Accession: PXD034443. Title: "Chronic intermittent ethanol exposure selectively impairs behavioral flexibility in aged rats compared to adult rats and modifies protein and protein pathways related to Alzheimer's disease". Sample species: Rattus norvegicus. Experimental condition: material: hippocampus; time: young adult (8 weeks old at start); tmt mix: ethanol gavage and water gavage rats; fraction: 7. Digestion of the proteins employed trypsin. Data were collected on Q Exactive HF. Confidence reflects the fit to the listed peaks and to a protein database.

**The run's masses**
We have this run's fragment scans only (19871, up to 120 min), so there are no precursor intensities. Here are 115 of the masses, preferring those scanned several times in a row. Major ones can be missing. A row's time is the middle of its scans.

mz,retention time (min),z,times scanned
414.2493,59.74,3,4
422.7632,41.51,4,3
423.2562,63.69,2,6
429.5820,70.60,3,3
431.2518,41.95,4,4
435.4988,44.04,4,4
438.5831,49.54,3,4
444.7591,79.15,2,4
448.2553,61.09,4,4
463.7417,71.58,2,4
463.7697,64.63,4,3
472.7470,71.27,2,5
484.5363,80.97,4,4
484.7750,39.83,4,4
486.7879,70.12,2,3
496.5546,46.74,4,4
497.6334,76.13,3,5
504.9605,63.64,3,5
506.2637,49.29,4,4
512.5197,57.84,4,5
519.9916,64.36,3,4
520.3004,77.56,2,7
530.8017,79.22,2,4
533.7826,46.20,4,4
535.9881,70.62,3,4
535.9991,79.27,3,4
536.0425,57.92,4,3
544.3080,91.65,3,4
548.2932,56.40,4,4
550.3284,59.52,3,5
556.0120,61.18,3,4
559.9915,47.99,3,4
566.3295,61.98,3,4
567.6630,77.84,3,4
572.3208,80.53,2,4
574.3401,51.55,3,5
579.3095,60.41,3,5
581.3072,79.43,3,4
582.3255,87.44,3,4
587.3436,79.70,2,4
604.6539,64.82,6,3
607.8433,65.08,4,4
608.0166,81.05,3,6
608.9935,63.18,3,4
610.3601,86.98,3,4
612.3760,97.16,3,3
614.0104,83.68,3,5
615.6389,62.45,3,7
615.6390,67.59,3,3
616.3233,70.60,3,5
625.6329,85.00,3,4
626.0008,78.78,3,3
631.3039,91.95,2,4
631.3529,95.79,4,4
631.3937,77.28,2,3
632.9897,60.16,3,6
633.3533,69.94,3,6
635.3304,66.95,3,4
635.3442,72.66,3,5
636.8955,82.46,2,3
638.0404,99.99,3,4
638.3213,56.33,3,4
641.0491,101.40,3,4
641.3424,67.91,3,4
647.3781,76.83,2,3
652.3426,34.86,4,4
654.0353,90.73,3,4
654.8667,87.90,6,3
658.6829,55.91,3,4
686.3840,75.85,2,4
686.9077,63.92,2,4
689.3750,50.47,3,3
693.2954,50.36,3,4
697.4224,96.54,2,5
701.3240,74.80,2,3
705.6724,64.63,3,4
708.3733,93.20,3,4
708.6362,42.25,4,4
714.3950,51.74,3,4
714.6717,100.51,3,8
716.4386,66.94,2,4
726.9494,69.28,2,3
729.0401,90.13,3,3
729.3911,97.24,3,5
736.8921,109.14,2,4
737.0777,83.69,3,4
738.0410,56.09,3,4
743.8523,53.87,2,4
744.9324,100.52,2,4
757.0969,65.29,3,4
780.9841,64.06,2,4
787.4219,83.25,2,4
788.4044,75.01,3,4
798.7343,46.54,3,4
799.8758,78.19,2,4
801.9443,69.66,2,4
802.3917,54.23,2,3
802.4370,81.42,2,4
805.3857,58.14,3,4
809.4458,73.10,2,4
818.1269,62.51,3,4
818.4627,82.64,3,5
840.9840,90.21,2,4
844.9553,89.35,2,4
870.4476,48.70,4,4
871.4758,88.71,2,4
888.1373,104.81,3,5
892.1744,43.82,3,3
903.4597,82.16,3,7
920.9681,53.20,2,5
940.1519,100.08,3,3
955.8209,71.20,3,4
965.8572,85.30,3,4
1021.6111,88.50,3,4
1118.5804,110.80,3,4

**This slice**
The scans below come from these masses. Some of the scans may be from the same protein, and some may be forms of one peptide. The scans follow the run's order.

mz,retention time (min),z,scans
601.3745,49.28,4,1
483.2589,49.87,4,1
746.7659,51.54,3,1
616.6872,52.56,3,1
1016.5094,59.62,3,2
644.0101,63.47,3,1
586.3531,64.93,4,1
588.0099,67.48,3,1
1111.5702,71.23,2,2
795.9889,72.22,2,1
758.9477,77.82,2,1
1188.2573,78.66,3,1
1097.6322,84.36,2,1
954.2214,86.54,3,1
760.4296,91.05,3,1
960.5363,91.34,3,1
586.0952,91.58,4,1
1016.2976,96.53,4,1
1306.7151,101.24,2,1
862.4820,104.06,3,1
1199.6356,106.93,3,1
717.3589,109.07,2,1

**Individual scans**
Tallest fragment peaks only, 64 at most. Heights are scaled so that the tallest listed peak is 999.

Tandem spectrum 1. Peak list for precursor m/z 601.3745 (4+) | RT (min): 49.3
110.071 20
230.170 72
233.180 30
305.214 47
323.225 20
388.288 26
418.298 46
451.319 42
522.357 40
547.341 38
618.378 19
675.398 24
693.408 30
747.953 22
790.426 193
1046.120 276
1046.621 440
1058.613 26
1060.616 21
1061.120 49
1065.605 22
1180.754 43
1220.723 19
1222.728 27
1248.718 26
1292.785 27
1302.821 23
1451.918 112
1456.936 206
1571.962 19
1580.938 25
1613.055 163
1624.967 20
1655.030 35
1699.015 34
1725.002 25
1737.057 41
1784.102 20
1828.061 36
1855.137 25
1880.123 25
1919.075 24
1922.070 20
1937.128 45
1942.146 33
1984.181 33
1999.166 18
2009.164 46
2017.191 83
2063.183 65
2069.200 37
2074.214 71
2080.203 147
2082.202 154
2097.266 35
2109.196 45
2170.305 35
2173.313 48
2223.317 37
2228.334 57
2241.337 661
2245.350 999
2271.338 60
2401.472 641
Sequence: [+304.2071]-LEAGDK[+304.2071]K[+304.2071]PEAK[+304.2071]
Probability correct: 90%
From: NADH dehydrogenase [ubiquinone] iron-sulfur protein 3, mitochondrial (Ndufs3, D3ZG43)
Identified fragments: 790.426 = b5 | 1613.055 = y6 | 305.214 = tag ion | 418.298 = b1 | 1180.754 = y5 | 451.319 = y1 | 522.357 = y2 | 547.341 = b2 | 1655.030 = b7 | 1222.728 = b6 | 675.398 = b4 | 618.378 = b3

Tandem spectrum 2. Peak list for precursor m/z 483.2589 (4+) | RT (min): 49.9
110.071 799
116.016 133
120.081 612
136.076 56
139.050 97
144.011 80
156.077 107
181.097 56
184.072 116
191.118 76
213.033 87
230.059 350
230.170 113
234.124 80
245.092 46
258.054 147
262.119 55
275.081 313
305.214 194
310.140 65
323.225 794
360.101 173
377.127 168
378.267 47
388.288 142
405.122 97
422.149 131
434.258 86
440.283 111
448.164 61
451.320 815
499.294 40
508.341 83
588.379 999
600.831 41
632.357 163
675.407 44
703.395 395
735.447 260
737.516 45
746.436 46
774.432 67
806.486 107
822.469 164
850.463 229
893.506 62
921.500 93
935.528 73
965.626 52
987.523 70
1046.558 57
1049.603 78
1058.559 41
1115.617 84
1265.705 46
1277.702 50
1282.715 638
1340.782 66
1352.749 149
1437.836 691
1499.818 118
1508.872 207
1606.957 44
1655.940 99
Sequence: [+304.2071]-C[+57.0215]NFAPTEAFHK[+304.2071]
Probability correct: 99%
From: ST8 alpha-N-acetyl-neuraminide alpha-2,8-sialyltransferase 3 (St8sia3, G3V8D0)
Identified fragments: 588.379 = y2 | 451.320 = y1 | 110.071 = imm. H | 120.081 = imm. F | 735.447 = y3 | 305.214 = tag ion | 806.486 = y4 | 1115.617 = y7-H2O | 935.528 = y5

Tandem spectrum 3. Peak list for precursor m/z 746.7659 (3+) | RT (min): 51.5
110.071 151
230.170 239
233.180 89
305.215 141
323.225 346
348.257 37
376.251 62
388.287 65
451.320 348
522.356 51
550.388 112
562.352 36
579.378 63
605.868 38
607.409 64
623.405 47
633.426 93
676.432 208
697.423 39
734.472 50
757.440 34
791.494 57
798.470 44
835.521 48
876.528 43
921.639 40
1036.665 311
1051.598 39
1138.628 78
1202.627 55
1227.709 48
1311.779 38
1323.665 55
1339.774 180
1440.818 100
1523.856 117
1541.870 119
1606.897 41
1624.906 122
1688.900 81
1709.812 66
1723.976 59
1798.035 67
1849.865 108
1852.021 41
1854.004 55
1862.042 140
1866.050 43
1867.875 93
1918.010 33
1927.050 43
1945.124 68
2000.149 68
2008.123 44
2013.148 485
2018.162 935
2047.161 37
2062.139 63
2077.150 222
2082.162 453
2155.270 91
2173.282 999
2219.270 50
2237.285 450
Sequence: [+304.2071]-AK[+304.2071]LDSSETTM[+15.9949]VK[+304.2071]
Probability correct: 99%
From: SUMO-activating enzyme subunit 1 (Sae1, Q6AXQ0)
Identified fragments: 451.320 = y1 | 1036.665 = b4 | 1339.774 = b7 | 305.215 = tag ion | 1624.906 = b10-CH4SO | 1541.870 = b9 | 1523.856 = b9-H2O | 550.388 = y2 | 1440.818 = b8 | 633.426 = y3-CH4SO | 1688.900 = b10 | 1138.628 = y8-CH4SO | 376.251 = b1 | 1723.976 = b11-CH4SO | 1202.627 = y8 | 734.472 = y4-CH4SO | 835.521 = y5-CH4SO | 798.470 = y4 | 921.639 = b3 | 1051.598 = y7-CH4SO | 697.423 = y3 | 1311.779 = a7 | 605.868 = b6 2+ | 348.257 = a1 | 562.352 = b5 2+

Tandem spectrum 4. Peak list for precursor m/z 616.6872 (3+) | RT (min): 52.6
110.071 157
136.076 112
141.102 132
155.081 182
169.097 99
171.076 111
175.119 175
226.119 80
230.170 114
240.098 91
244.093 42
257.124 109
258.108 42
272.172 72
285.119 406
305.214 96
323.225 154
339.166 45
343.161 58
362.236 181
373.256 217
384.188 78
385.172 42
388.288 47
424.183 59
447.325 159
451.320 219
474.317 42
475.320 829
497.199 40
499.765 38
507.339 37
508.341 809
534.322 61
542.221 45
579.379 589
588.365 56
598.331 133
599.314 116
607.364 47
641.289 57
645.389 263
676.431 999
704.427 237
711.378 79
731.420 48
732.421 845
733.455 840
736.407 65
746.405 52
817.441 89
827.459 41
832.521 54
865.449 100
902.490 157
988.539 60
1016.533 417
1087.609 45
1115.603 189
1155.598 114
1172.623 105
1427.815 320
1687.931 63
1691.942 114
Sequence: [+304.2071]-GLP[+15.9949]GSP[+15.9949]GNVGPAGK[+304.2071]
Probability correct: 75%
From: Collagen alpha-2(I) chain (Col1a2, P02466), if the peptide is right
Identified fragments: 676.431 = y4 | 732.421 = b5 | 733.455 = y5 | 475.320 = b2 | 508.341 = y2 | 579.379 = y3 | 1016.533 = b8 | 285.119 = internal P[+15.9949]GN | 645.389 = b4 | 704.427 = a5 | 451.320 = y1 | 1115.603 = b9 | 155.081 = internal GP | 362.236 = b1 | 447.325 = a2 | 902.490 = b7 | 141.102 = internal PA-CO | 1155.598 = b10-NH3 | 171.076 = internal P[+15.9949]G | 1172.623 = b10 | 169.097 = internal PA | 305.214 = tag ion | 240.098 = internal P[+15.9949]GS-H2O | 226.119 = internal GPA | 384.188 = internal P[+15.9949]GNV | 988.539 = a8 | 588.365 = b3 | 832.521 = y6 | 542.221 = internal P[+15.9949]GSP[+15.9949]GN | 1087.609 = a9 | 258.108 = internal P[+15.9949]GS | 827.459 = b6-H2O

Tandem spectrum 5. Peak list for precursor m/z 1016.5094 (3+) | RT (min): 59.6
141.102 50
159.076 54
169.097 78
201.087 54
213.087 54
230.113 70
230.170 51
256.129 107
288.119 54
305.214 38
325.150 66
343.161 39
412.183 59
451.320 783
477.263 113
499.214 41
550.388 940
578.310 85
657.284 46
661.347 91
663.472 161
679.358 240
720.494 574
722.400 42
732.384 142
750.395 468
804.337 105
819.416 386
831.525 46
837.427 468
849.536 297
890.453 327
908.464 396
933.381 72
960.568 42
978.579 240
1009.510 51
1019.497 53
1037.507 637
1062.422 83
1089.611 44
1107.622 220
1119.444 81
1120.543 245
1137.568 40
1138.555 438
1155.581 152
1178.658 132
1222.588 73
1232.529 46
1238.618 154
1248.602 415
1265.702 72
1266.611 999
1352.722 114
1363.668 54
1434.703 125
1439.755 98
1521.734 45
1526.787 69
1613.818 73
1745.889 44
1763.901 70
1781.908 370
Sequence: [+304.2071]-GDTTASAETQPASSSSSAEEEGIVK[+304.2071]
Probability correct: 99%
From: Ribosomal protein S6 kinase (Rps6ka2, A0A8I6AWJ2)
Identified fragments: 1266.611 = b10 | 550.388 = y2 | 451.320 = y1 | 1037.507 = b8 | 720.494 = y4 | 750.395 = b5 | 837.427 = b6 | 1138.555 = b9 | 1248.602 = b10-H2O | 908.464 = b7 | 819.416 = b6-H2O | 1781.908 = y15 | 890.453 = b7-H2O | 849.536 = y5 | 1120.543 = b9-H2O | 679.358 = b4 | 978.579 = y6 | 1107.622 = y7 | 663.472 = y3 | 1238.618 = a10 | 732.384 = b5-H2O | 1178.658 = y8 | 1434.703 = b12 | 1352.722 = y10 | 477.263 = b2 | 256.129 = internal PAS | 1439.755 = y11 | 661.347 = b4-H2O | 578.310 = b3 | 169.097 = internal PA | 1613.818 = y13 | 1763.901 = y15-H2O | 230.113 = internal TQ | 1526.787 = y12 | 1363.668 = b11 | 201.087 = internal AE | 159.076 = internal AS | 288.119 = internal SAE | 1019.497 = b8-H2O | 1009.510 = a8 | 141.102 = internal PA-CO | 831.525 = y5-H2O | 1521.734 = b13 | 1089.611 = y7-H2O | 960.568 = y6-H2O | 722.400 = a5 | 343.161 = internal PASS | 305.214 = tag ion

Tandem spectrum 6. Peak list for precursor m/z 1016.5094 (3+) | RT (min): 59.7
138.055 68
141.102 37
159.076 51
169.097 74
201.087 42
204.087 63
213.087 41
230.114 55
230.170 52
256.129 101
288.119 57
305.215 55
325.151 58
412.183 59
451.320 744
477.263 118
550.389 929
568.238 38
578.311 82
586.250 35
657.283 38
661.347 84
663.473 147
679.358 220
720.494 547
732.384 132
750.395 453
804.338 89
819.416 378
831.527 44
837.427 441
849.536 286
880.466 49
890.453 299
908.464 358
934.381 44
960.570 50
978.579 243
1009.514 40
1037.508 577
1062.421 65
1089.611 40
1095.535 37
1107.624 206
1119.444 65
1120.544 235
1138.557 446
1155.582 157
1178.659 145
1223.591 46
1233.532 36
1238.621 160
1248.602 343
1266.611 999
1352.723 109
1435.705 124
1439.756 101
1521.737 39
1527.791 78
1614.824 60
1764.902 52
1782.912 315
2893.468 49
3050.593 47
The same precursor as scan 5 and at about the same time. Recurring here: that scan's y3, y4, y5, y6, y7, y8, y10 and y11.
Sequence: [+304.2071]-GDTTASAETQPASSSSSAEEEGIVK[+304.2071]
Probability correct: 99%
From: Ribosomal protein S6 kinase (Rps6ka2, A0A8I6AWJ2)
Identified fragments: 1266.611 = b10 | 550.389 = y2 | 451.320 = y1 | 1037.508 = b8 | 720.494 = y4 | 750.395 = b5 | 1138.557 = b9 | 837.427 = b6 | 819.416 = b6-H2O | 908.464 = b7 | 1248.602 = b10-H2O | 890.453 = b7-H2O | 849.536 = y5 | 978.579 = y6 | 1120.544 = b9-H2O | 679.358 = b4 | 1107.624 = y7 | 1238.621 = a10 | 663.473 = y3 | 1178.659 = y8 | 732.384 = b5-H2O | 477.263 = b2 | 1352.723 = y10 | 1439.756 = y11 | 256.129 = internal PAS | 661.347 = b4-H2O | 578.311 = b3 | 169.097 = internal PA | 288.119 = internal SAE | 305.215 = tag ion | 230.114 = internal TQ | 159.076 = internal AS | 960.570 = y6-H2O | 880.466 = a7 | 831.527 = y5-H2O | 201.087 = internal AE | 1089.611 = y7-H2O | 1009.514 = a8 | 1521.737 = b13 | 141.102 = internal PA-CO

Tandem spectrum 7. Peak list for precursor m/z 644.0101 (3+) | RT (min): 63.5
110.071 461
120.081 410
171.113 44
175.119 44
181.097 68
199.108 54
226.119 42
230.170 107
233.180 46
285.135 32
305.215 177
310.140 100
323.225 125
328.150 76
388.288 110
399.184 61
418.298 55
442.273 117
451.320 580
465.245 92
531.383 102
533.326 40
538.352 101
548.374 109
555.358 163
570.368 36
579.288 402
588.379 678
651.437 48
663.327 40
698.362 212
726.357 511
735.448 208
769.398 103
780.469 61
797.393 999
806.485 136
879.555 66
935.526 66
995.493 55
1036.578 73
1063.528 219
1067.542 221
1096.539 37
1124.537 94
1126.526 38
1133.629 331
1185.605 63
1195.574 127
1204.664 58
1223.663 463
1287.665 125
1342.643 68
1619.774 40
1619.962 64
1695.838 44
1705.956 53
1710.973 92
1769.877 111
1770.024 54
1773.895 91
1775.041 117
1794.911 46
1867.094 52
Same neutral mass as scan 2, at another charge, but 14 min later. Recurring here: that scan's y1, y2, y3, y4 and y5.
Sequence: [+304.2071]-C[+57.0215]NFAPTEAFHK[+304.2071]
Probability correct: 99%
From: ST8 alpha-N-acetyl-neuraminide alpha-2,8-sialyltransferase 3 (St8sia3, G3V8D0)
Identified fragments: 797.393 = b4 | 588.379 = y2 | 451.320 = y1 | 726.357 = b3 | 110.071 = imm. H | 120.081 = imm. F | 579.288 = b2 | 1133.629 = y7 | 698.362 = a3 | 735.448 = y3 | 305.215 = tag ion | 806.485 = y4 | 1195.574 = b8 | 769.398 = a4 | 310.140 = internal PTE-H2O | 1124.537 = b7 | 465.245 = b1 | 328.150 = internal PTE | 1036.578 = y6 | 1342.643 = b9 | 181.097 = internal PT-H2O | 935.526 = y5 | 399.184 = internal APTE | 1204.664 = y8 | 995.493 = b6 | 199.108 = internal PT | 171.113 = internal PT-CO | 1096.539 = a7 | 570.368 = y2-H2O | 285.135 = internal FH

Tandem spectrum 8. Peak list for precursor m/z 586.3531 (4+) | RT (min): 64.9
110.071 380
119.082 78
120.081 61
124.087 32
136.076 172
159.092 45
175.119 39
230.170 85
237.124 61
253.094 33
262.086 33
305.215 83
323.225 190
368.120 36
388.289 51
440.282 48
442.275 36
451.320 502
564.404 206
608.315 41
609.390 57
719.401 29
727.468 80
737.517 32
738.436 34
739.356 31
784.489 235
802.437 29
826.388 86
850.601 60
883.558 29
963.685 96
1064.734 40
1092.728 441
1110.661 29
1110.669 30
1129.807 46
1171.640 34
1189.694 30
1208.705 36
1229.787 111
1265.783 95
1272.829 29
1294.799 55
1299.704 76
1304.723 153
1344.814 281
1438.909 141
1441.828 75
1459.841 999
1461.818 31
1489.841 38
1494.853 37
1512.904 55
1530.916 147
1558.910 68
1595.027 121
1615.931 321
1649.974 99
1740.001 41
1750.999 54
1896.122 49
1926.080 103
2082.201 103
Sequence: [+304.2071]-K[+304.2071]ILEHDDVGYLK[+304.2071]
Probability correct: 99%
From: Ganglioside-induced differentiation-associated protein 1-like 1 (Gdap1l1, B4F774)
Identified fragments: 1459.841 = b7 | 451.320 = y1 | 1092.728 = b4 | 110.071 = imm. H | 1615.931 = b9 | 1344.814 = b6 | 784.489 = y4 | 564.404 = y2 | 136.076 = imm. Y | 1530.916 = a8 | 1229.787 = b5 | 963.685 = b3 | 305.215 = tag ion | 727.468 = y3 | 1441.828 = b7-H2O | 1558.910 = b8 | 850.601 = b2 | 1064.734 = a4 | 368.120 = internal HDD | 253.094 = internal HD | 737.517 = b1 | 883.558 = y5

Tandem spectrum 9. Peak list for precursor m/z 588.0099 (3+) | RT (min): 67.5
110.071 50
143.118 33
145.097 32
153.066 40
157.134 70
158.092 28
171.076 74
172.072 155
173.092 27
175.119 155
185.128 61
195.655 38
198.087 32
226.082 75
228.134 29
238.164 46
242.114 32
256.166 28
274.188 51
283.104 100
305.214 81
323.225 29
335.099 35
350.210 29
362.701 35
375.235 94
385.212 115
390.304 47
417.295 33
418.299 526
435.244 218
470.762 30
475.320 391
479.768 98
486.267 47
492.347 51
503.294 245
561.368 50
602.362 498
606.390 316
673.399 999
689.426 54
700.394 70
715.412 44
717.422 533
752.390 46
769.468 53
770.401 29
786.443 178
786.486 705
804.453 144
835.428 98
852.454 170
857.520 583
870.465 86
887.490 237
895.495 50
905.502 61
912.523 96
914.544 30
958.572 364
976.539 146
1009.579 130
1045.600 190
Sequence: [+304.2071]-LGNQSTALAVQTVR
Probability correct: 99%
From: Arf-GAP with GTPase, ANK repeat and PH domain-containing protein 3 (Agap3, A0A0G2K2D4)
Identified fragments: 673.399 = y6 | 786.486 = y7 | 857.520 = y8 | 717.422 = b4 | 418.299 = b1 | 602.362 = y5 | 475.320 = b2 | 958.572 = y9 | 503.294 = y4 | 887.490 = b6-H2O | 1045.600 = y10 | 786.443 = b5-H2O | 172.072 = internal GN | 175.119 = y1 | 976.539 = b7 | 804.453 = b5 | 375.235 = y3 | 305.214 = tag ion | 157.134 = internal AL-CO | 700.394 = b4-NH3 | 905.502 = b6 | 185.128 = internal AL | 689.426 = a4 | 274.188 = y2 | 561.368 = a3 | 486.267 = y4-NH3 | 390.304 = a1 | 145.097 = internal TA-CO | 228.134 = internal VQ | 158.092 = y1-NH3 | 256.166 = internal ALA | 173.092 = internal TA

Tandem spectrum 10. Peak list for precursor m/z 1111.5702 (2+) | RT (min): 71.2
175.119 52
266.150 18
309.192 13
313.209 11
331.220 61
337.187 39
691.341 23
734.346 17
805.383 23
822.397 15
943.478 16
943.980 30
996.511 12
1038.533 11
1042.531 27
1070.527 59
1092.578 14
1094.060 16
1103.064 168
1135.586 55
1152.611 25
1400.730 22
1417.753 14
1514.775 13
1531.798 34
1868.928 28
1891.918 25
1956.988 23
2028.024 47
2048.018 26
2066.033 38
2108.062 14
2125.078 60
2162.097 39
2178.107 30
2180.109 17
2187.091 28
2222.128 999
Sequence: unassigned

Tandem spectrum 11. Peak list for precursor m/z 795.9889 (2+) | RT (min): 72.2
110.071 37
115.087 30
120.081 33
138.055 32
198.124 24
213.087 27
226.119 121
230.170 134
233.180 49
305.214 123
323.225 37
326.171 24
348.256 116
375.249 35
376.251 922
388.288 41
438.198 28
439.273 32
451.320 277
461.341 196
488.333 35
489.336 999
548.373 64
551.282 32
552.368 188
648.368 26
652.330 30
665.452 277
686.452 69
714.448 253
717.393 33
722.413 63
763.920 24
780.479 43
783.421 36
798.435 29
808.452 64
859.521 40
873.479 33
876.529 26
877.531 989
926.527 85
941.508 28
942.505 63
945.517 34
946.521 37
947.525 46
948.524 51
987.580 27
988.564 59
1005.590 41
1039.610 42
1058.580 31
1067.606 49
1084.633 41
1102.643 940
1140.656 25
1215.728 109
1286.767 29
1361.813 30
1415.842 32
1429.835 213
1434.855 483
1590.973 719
Sequence: [+304.2071]-ALPQPVTEK[+304.2071]
Probability correct: 75%
Identified fragments: 489.336 = b2 | 877.531 = y5 | 1102.643 = y7 | 376.251 = b1 | 1590.973 = prec | 451.320 = y1 | 714.448 = b4 | 461.341 = a2 | 305.214 = tag ion | 226.119 = internal PQ | 348.256 = a1 | 1215.728 = y8 | 686.452 = a4 | 988.564 = y6-NH3 | 780.479 = y4 | 1084.633 = y7-H2O | 1005.590 = y6 | 859.521 = y5-H2O | 439.273 = y5 2+ | 652.330 = internal PQPVTE | 987.580 = y6-H2O | 1140.656 = b8 | 198.124 = internal PQ-CO

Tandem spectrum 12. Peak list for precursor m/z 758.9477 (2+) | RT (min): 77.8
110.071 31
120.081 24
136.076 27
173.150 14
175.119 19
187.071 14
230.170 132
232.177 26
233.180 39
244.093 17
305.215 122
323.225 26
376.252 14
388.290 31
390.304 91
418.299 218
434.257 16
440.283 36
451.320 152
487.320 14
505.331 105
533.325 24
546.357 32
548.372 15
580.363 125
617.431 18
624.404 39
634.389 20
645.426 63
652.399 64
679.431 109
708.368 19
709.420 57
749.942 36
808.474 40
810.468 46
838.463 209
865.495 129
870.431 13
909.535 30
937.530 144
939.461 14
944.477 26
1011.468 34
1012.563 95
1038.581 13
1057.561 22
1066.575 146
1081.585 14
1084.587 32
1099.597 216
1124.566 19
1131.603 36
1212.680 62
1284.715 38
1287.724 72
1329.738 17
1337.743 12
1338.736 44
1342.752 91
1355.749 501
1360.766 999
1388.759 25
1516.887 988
Sequence: [+304.2071]-LGSFVEEK[+304.2071]
Probability correct: 70%
Identified fragments: 1516.887 = prec | 418.299 = b1 | 1099.597 = y7 | 451.320 = y1 | 1066.575 = b7 | 937.530 = b6 | 580.363 = y2 | 305.215 = tag ion | 390.304 = a1 | 709.420 = b4 | 749.942 = prec-H2O 2+ | 909.535 = a6 | 120.081 = imm. F | 1081.585 = y7-H2O | 1038.581 = a7

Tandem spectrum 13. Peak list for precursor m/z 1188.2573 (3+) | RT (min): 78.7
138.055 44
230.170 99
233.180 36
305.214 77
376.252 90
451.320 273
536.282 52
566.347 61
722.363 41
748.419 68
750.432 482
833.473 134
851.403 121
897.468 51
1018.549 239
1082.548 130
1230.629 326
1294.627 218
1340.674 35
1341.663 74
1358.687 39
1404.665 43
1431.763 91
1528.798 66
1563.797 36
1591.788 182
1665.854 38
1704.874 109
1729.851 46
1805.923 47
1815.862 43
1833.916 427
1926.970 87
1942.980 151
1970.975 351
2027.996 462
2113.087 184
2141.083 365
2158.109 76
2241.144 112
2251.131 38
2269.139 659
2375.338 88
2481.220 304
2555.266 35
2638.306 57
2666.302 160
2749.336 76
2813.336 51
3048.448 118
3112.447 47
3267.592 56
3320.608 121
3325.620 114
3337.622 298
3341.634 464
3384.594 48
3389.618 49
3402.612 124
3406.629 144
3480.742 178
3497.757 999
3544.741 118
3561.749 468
Sequence: no peptide assigned

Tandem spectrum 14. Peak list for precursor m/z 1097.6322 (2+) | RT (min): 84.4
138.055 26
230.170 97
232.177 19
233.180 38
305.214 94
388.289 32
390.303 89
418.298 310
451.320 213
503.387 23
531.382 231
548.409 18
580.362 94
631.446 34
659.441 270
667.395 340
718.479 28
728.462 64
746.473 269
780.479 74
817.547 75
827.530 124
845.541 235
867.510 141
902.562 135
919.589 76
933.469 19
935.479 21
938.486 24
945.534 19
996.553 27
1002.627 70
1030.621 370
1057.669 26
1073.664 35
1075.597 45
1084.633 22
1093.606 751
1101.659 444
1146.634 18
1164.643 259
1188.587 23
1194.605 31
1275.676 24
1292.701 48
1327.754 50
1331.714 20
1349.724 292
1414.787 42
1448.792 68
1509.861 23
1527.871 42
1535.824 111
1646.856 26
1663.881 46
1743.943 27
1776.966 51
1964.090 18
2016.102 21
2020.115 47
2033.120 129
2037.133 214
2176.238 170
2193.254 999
Sequence: [+304.2071]-LLQSVGQAPESISEK[+304.2071]
Probability correct: 99%
From: NEDD8-activating enzyme E1 regulatory subunit (Nae1, A1L122)
Identified fragments: 1093.606 = y7 | 1101.659 = b8 | 1030.621 = b7 | 667.395 = y3 | 418.298 = b1 | 1349.724 = y10 | 659.441 = b3 | 746.473 = b4 | 1164.643 = y8 | 845.541 = b5 | 531.382 = b2 | 451.320 = y1 | 867.510 = y5 | 902.562 = b6 | 827.530 = b5-H2O | 1535.824 = y12 | 305.214 = tag ion | 580.362 = y2 | 390.303 = a1 | 817.547 = a5 | 780.479 = y4 | 1002.627 = a7 | 1448.792 = y11 | 728.462 = b4-H2O | 1776.966 = y14 | 1327.754 = b10 | 1292.701 = y9 | 1663.881 = y13 | 1075.597 = y7-H2O | 1414.787 = b11 | 1527.871 = b12 | 1073.664 = a8 | 631.446 = a3 | 718.479 = a4 | 1743.943 = b14 | 996.553 = y6 | 1646.856 = y13-NH3 | 1275.676 = y9-NH3 | 1509.861 = b12-H2O | 503.387 = a2 | 1084.633 = b8-NH3 | 1331.714 = y10-H2O | 1146.634 = y8-H2O

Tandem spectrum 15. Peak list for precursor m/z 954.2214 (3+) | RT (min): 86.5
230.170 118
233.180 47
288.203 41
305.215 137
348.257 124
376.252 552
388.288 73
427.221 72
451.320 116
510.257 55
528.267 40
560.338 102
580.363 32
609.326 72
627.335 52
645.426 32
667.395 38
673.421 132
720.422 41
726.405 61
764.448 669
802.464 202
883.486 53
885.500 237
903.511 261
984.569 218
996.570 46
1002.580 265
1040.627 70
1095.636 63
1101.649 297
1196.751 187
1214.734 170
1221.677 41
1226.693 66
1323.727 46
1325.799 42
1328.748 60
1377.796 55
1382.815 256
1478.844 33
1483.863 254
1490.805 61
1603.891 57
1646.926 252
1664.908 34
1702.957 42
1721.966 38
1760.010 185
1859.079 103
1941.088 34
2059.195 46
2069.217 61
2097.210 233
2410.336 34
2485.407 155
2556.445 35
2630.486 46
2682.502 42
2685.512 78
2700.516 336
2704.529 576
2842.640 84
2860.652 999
Sequence: [+304.2071]-APSIETVVLYTGEK[+304.2071]PSEK[+304.2071]
Probability correct: 99%
From: Large ribosomal subunit protein bL32m (Mrpl32, D4AEG6)
Identified fragments: 2860.652 = prec | 764.448 = y4 | 376.252 = b1 | 1101.649 = b8 | 1002.580 = b7 | 903.511 = b6 | 1382.815 = y7 | 1483.863 = y8 | 1646.926 = y9 | 885.500 = b6-H2O | 2097.210 = b14 | 984.569 = b7-H2O | 802.464 = b5 | 1196.751 = y5 | 1760.010 = y10 | 1214.734 = b9 | 2485.407 = y17 | 305.215 = tag ion | 673.421 = b4 | 348.257 = a1 | 451.320 = y1 | 1859.079 = y11 | 560.338 = b3 | 427.221 = internal PSIE | 2069.217 = a14 | 1377.796 = b10 | 627.335 = internal PSIETV | 2059.195 = y13 | 1325.799 = y6 | 720.422 = internal TGEK[+304.2071] | 528.267 = internal PSIET | 667.395 = y3 | 1664.908 = b13 | 2410.336 = b17 | 1478.844 = b11 | 645.426 = a4 | 580.363 = y2

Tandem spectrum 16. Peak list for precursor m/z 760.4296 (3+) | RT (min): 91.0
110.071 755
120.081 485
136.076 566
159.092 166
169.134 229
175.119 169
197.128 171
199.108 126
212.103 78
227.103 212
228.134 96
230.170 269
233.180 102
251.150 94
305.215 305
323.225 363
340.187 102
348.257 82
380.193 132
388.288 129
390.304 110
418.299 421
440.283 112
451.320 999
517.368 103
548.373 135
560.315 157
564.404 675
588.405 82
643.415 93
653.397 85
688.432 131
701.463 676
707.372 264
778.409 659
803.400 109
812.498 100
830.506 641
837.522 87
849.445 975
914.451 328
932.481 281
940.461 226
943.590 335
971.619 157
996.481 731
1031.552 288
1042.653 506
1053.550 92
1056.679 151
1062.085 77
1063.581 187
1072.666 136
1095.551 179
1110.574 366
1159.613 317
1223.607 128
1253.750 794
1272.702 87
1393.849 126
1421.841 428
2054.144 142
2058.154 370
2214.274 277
Sequence: [+304.2071]-LC[+57.0215]EAAM[+15.9949]VQILEHLK[+304.2071]
Probability correct: 99%
From: VPS35 endosomal protein-sorting factor-like (Vps35l, Q5XI83)
Identified fragments: 451.320 = y1 | 849.445 = b5 | 110.071 = imm. H | 996.481 = b6 | 701.463 = y3 | 564.404 = y2 | 778.409 = b4 | 830.506 = y4 | 418.299 = b1 | 943.590 = y5 | 1159.613 = b8-CH4SO | 305.215 = tag ion | 1031.552 = b7-CH4SO | 932.481 = b6-CH4SO | 707.372 = b3 | 1095.551 = b7 | 560.315 = b2-H2O | 1056.679 = y6 | 380.193 = internal LEH | 1223.607 = b8 | 390.304 = a1 | 812.498 = y4-H2O | 228.134 = internal VQ | 251.150 = internal HL | 1272.702 = b9-CH4SO

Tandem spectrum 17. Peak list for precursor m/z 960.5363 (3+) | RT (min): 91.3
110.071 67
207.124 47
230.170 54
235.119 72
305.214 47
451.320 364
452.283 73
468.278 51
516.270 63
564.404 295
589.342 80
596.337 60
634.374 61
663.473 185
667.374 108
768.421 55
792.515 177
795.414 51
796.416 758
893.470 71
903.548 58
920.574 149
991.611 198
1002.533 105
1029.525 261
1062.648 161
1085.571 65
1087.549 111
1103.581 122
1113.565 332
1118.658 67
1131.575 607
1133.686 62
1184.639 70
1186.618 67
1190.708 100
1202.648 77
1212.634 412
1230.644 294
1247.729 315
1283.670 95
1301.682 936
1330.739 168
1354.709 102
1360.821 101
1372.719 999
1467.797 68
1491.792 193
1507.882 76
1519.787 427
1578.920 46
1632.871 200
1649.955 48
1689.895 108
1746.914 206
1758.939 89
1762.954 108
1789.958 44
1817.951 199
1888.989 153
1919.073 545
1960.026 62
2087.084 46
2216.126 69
Sequence: [+304.2071]-YGAAEPHTVAAFLGGAAAQEVIK[+304.2071]
Probability correct: 99%
From: NEDD8-activating enzyme E1 regulatory subunit (Nae1, A1L122)
Identified fragments: 1372.719 = b11 | 1301.682 = b10 | 796.416 = b5 | 1131.575 = b8 | 1519.787 = b12 | 1212.634 = b9-H2O | 451.320 = y1 | 1113.565 = b8-H2O | 1247.729 = y10 | 564.404 = y2 | 1230.644 = b9 | 1746.914 = b15 | 1632.871 = b13 | 1817.951 = b16 | 991.611 = y6 | 1491.792 = a12 | 663.473 = y3 | 792.515 = y4 | 1062.648 = y7 | 1888.989 = b17 | 920.574 = y5 | 1103.581 = a8 | 1689.895 = b14 | 667.374 = b4 | 1354.709 = b11-H2O | 1360.821 = y11 | 1190.708 = y9 | 1283.670 = b10-H2O | 1202.648 = a9 | 1507.882 = y12 | 235.119 = internal PH | 893.470 = b6 | 110.071 = imm. H | 1133.686 = y8 | 1960.026 = b18 | 596.337 = b3 | 903.548 = y5-NH3 | 768.421 = a5 | 468.278 = b1 | 1649.955 = y14 | 305.214 = tag ion | 207.124 = internal PH-CO | 1578.920 = y13 | 1789.958 = a16

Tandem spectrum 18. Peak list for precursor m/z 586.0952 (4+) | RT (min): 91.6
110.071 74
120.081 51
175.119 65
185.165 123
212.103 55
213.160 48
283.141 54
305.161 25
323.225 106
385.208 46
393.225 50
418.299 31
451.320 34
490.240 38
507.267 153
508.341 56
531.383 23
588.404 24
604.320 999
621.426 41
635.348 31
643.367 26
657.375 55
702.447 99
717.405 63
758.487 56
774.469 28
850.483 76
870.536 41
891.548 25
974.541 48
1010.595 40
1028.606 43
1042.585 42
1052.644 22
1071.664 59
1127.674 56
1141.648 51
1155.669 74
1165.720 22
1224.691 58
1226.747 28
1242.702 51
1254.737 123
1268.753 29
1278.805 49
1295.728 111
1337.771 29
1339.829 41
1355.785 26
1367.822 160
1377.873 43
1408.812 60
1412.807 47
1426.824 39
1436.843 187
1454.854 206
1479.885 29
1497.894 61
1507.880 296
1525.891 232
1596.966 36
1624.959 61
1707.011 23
Sequence: [+304.2071]-VLGDIHTTLLSAVIPNAFR
Probability correct: 98%
From: Ganglioside-induced differentiation-associated protein 1-like 1 (Gdap1l1, B4F774)
Identified fragments: 604.320 = y5 | 1507.880 = b12-H2O | 1525.891 = b12 | 1454.854 = b11 | 1436.843 = b11-H2O | 1367.822 = b10 | 507.267 = y4 | 1254.737 = b9 | 185.165 = internal VI-CO | 110.071 = imm. H | 175.119 = y1 | 717.405 = y6 | 1497.894 = a12 | 1624.959 = b13 | 212.103 = internal PN | 283.141 = internal PNA | 120.081 = imm. F | 1141.648 = b8 | 393.225 = y3 | 974.541 = y9 | 213.160 = internal VI | 1339.829 = a10 | 1010.595 = b17 2+ | 490.240 = y4-NH3 | 1596.966 = a13 | 1226.747 = a9 | 305.161 = y2-NH3

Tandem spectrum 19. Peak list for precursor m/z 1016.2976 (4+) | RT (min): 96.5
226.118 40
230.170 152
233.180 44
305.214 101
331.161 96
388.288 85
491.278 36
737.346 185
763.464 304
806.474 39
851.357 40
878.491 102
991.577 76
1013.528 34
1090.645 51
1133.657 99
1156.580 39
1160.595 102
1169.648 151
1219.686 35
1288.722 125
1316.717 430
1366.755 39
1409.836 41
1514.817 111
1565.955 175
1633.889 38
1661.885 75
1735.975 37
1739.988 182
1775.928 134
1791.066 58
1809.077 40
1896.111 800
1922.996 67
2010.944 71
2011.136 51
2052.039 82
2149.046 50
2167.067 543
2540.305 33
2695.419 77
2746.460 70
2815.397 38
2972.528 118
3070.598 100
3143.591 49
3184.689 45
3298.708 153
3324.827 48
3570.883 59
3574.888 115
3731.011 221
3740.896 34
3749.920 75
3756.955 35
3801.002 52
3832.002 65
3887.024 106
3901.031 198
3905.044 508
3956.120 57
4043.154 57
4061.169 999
Sequence: [+304.2071]-GEMDK[+304.2071]FPTFNFEDPK[+304.2071]FEVLDK[+304.2071]PQS
Probability correct: 99%
From: ATP synthase peripheral stalk subunit F6, mitochondrial (Atp5pf, P21571)
Identified fragments: 1896.111 = y11 | 2167.067 = b13 | 1316.717 = b6 | 763.464 = y4 | 737.346 = b4 | 1169.648 = b5 | 1775.928 = b10 | 1288.722 = a6 | 2972.528 = b17 | 1514.817 = b8 | 878.491 = y5 | 305.214 = tag ion | 331.161 = y3 | 2052.039 = b12 | 991.577 = y6 | 1661.885 = b9 | 2746.460 = y18 | 1922.996 = b11 | 1090.645 = y7 | 2011.136 = y12 | 2149.046 = b13-H2O | 3184.689 = b19 | 226.118 = internal PQ | 806.474 = internal PK[+304.2071]FE | 1366.755 = y9 | 1633.889 = a9 | 491.278 = b2 | 1219.686 = y8

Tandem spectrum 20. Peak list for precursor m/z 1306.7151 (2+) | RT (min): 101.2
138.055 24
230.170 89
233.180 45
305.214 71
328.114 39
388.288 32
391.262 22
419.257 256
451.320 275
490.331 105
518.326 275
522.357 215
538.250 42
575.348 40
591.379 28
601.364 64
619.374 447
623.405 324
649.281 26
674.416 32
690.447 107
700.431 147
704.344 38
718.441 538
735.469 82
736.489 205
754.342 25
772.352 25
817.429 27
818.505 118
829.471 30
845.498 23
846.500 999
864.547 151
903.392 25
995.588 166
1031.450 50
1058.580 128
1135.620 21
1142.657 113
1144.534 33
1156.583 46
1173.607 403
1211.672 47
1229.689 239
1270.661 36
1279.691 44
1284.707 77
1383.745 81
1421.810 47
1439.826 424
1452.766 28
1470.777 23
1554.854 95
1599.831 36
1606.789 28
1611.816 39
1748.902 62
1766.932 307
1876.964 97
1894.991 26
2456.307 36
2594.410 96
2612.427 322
Sequence: [+304.2071]-NVTVQPDDPISFMQLTAK[+304.2071]
Probability correct: 99%
From: Coatomer subunit beta (Copb1, P23514)
Identified fragments: 846.500 = b5 | 718.441 = b4 | 619.374 = b3 | 1439.826 = y10 | 1173.607 = b8 | 623.405 = y3 | 2612.427 = prec | 1766.932 = y13 | 451.320 = y1 | 518.326 = b2 | 419.257 = b1 | 1229.689 = y8 | 522.357 = y2 | 736.489 = y4 | 995.588 = y6 | 864.547 = y5 | 700.431 = b4-H2O | 1058.580 = b7 | 818.505 = a5 | 1142.657 = y7 | 690.447 = a4 | 490.331 = a2 | 1554.854 = y11 | 1383.745 = b10 | 305.214 = tag ion | 601.364 = b3-H2O | 1421.810 = y10-H2O | 1211.672 = y8-H2O | 1156.583 = b8-NH3 | 538.250 = internal PDDPI | 328.114 = internal PDD | 704.344 = internal PISFMQ | 1599.831 = b12-H2O | 1270.661 = b9 | 829.471 = b5-NH3 | 591.379 = a3 | 1452.766 = b11-H2O | 1894.991 = y14 | 1470.777 = b11 | 391.262 = a1

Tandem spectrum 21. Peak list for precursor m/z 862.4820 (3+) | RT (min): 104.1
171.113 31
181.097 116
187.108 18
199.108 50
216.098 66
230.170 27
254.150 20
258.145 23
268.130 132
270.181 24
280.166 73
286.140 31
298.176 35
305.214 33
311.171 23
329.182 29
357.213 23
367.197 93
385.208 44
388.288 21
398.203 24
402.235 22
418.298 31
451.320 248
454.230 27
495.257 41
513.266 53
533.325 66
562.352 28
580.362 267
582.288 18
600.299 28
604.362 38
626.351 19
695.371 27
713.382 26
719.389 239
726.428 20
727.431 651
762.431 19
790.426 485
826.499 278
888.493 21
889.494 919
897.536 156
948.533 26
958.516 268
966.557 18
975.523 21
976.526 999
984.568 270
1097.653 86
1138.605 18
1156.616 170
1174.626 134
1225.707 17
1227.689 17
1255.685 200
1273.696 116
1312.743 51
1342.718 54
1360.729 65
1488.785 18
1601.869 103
Sequence: [+304.2071]-LDADAVSPTVSQLSAVFEK[+304.2071]
Probability correct: 99%
From: Neurabin-2 (Ppp1r9b, O35274)
Identified fragments: 976.526 = b7 | 889.494 = b6 | 727.431 = y3 | 790.426 = b5 | 826.499 = y4 | 984.568 = y6 | 958.516 = b7-H2O | 580.362 = y2 | 451.320 = y1 | 719.389 = b4 | 1255.685 = b10-H2O | 1156.616 = b9-H2O | 897.536 = y5 | 1174.626 = b9 | 181.097 = internal PT-H2O | 1273.696 = b10 | 1601.869 = b13 | 1097.653 = y7 | 280.166 = internal PTV-H2O | 216.098 = internal SQ | 533.325 = b2 | 1360.729 = b11 | 1342.718 = b11-H2O | 513.266 = internal PTVSQ | 1312.743 = y9 | 199.108 = internal PT | 385.208 = internal VSPT | 604.362 = b3 | 298.176 = internal PTV | 305.214 = tag ion | 171.113 = internal AV | 286.140 = internal DAV | 418.298 = b1 | 329.182 = internal SQL | 562.352 = y2-H2O | 948.533 = a7 | 311.171 = internal SQL-H2O | 258.145 = internal AVS | 762.431 = a5 | 626.351 = internal PTVSQL | 1488.785 = b12 | 966.557 = y6-H2O | 187.108 = internal VS | 1225.707 = y8

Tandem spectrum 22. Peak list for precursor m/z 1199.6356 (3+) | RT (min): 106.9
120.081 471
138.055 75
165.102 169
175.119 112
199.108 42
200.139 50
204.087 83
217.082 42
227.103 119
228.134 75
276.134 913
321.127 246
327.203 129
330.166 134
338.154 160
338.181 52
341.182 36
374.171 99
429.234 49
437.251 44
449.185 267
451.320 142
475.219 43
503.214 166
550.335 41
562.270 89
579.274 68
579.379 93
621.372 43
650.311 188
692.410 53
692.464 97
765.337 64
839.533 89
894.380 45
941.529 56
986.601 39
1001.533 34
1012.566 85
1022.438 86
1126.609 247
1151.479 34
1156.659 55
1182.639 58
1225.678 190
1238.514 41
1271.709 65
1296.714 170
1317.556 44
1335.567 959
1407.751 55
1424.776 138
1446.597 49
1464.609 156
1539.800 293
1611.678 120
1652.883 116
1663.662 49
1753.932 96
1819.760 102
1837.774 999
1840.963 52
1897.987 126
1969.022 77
Sequence: NLVLPGIGSFTIIDGNQVSGEDVGNNFFLQK[+304.2071]
Probability correct: 90%
From: NEDD8-activating enzyme E1 regulatory subunit (Nae1, A1L122)
Identified fragments: 120.081 = imm. F | 451.320 = y1 | 327.203 = b3 | 692.464 = y3 | 579.379 = y2 | 839.533 = y4 | 228.134 = b2 | 1271.709 = y8 | 200.139 = a2 | 986.601 = y5

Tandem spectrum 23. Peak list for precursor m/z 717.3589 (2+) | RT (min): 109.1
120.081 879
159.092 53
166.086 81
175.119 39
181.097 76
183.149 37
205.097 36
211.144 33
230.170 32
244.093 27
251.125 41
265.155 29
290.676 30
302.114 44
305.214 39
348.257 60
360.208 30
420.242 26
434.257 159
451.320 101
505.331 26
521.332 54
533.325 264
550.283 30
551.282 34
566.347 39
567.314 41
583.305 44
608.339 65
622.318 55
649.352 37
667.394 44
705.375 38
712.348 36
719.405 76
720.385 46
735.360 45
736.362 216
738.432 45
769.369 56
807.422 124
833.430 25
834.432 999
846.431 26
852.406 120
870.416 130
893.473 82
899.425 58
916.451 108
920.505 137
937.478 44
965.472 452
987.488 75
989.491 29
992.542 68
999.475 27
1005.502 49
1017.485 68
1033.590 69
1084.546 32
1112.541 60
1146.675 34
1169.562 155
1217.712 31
Sequence: [+304.2071]-EVWDMFGVF
Probability correct: 99%
From: NADH dehydrogenase [ubiquinone] iron-sulfur protein 3, mitochondrial (Ndufs3, D3ZG43)
Identified fragments: 834.432 = b4 | 120.081 = imm. F | 965.472 = b5 | 533.325 = b2 | 434.257 = b1 | 1169.562 = b7 | 166.086 = y1 | 719.405 = b3 | 1112.541 = b6 | 159.092 = imm. W | 937.478 = a5 | 302.114 = internal WD | 305.214 = tag ion | 205.097 = internal FG | 1084.546 = a6 | 265.155 = y2 | 505.331 = a2

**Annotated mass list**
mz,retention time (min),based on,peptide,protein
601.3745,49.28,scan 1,[+304.2071]-LEAGDK[+304.2071]K[+304.2071]PEAK[+304.2071],Ndufs3
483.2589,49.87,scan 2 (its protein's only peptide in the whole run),[+304.2071]-C[+57.0215]NFAPTEAFHK[+304.2071],St8sia3 (rests on one peptide)
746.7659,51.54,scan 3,[+304.2071]-AK[+304.2071]LDSSETTM[+15.9949]VK[+304.2071],Sae1
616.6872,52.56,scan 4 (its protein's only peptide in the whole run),[+304.2071]-GLP[+15.9949]GSP[+15.9949]GNVGPAGK[+304.2071] (uncertain),"Col1a2, if the peptide is right (rests on one peptide)"
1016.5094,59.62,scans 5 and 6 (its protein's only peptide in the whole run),[+304.2071]-GDTTASAETQPASSSSSAEEEGIVK[+304.2071],Rps6ka2 (rests on one peptide)
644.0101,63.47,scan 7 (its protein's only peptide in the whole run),[+304.2071]-C[+57.0215]NFAPTEAFHK[+304.2071],St8sia3 (rests on one peptide)
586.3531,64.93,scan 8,[+304.2071]-K[+304.2071]ILEHDDVGYLK[+304.2071],Gdap1l1
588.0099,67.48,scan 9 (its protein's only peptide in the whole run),[+304.2071]-LGNQSTALAVQTVR,Agap3 (rests on one peptide)
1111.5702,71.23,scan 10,unknown,-
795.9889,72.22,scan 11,[+304.2071]-ALPQPVTEK[+304.2071] (uncertain),-
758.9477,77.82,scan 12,[+304.2071]-LGSFVEEK[+304.2071] (uncertain),-
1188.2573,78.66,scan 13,unknown,-
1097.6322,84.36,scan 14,[+304.2071]-LLQSVGQAPESISEK[+304.2071],Nae1
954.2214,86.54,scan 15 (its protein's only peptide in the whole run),[+304.2071]-APSIETVVLYTGEK[+304.2071]PSEK[+304.2071],Mrpl32 (rests on one peptide)
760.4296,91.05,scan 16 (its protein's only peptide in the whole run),[+304.2071]-LC[+57.0215]EAAM[+15.9949]VQILEHLK[+304.2071],Vps35l (rests on one peptide)
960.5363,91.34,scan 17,[+304.2071]-YGAAEPHTVAAFLGGAAAQEVIK[+304.2071],Nae1
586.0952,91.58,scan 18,[+304.2071]-VLGDIHTTLLSAVIPNAFR,Gdap1l1
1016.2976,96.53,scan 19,[+304.2071]-GEMDK[+304.2071]FPTFNFEDPK[+304.2071]FEVLDK[+304.2071]PQS,Atp5pf
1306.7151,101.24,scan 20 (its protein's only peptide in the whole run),[+304.2071]-NVTVQPDDPISFMQLTAK[+304.2071],Copb1 (rests on one peptide)
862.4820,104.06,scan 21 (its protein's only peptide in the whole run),[+304.2071]-LDADAVSPTVSQLSAVFEK[+304.2071],Ppp1r9b (rests on one peptide)
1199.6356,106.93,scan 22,NLVLPGIGSFTIIDGNQVSGEDVGNNFFLQK[+304.2071],Nae1
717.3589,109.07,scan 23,[+304.2071]-EVWDMFGVF,Ndufs3

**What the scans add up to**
- Scans 1 and 23: 2 peptides of NADH dehydrogenase [ubiquinone] iron-sulfur protein 3, mitochondrial (Ndufs3, D3ZG43). These scans cover residues 250-258 and 335-345 of its 345 residues.
- Scans 8 and 18: 2 peptides of Ganglioside-induced differentiation-associated protein 1-like 1 (Gdap1l1, B4F774). These scans cover residues 227-238 and 324-342 of its 377 residues.
- Scans 14, 17 and 22: 3 peptides of NEDD8-activating enzyme E1 regulatory subunit (Nae1, A1L122). These scans cover residues 48-78, 364-378 and 485-507 of its 534 residues.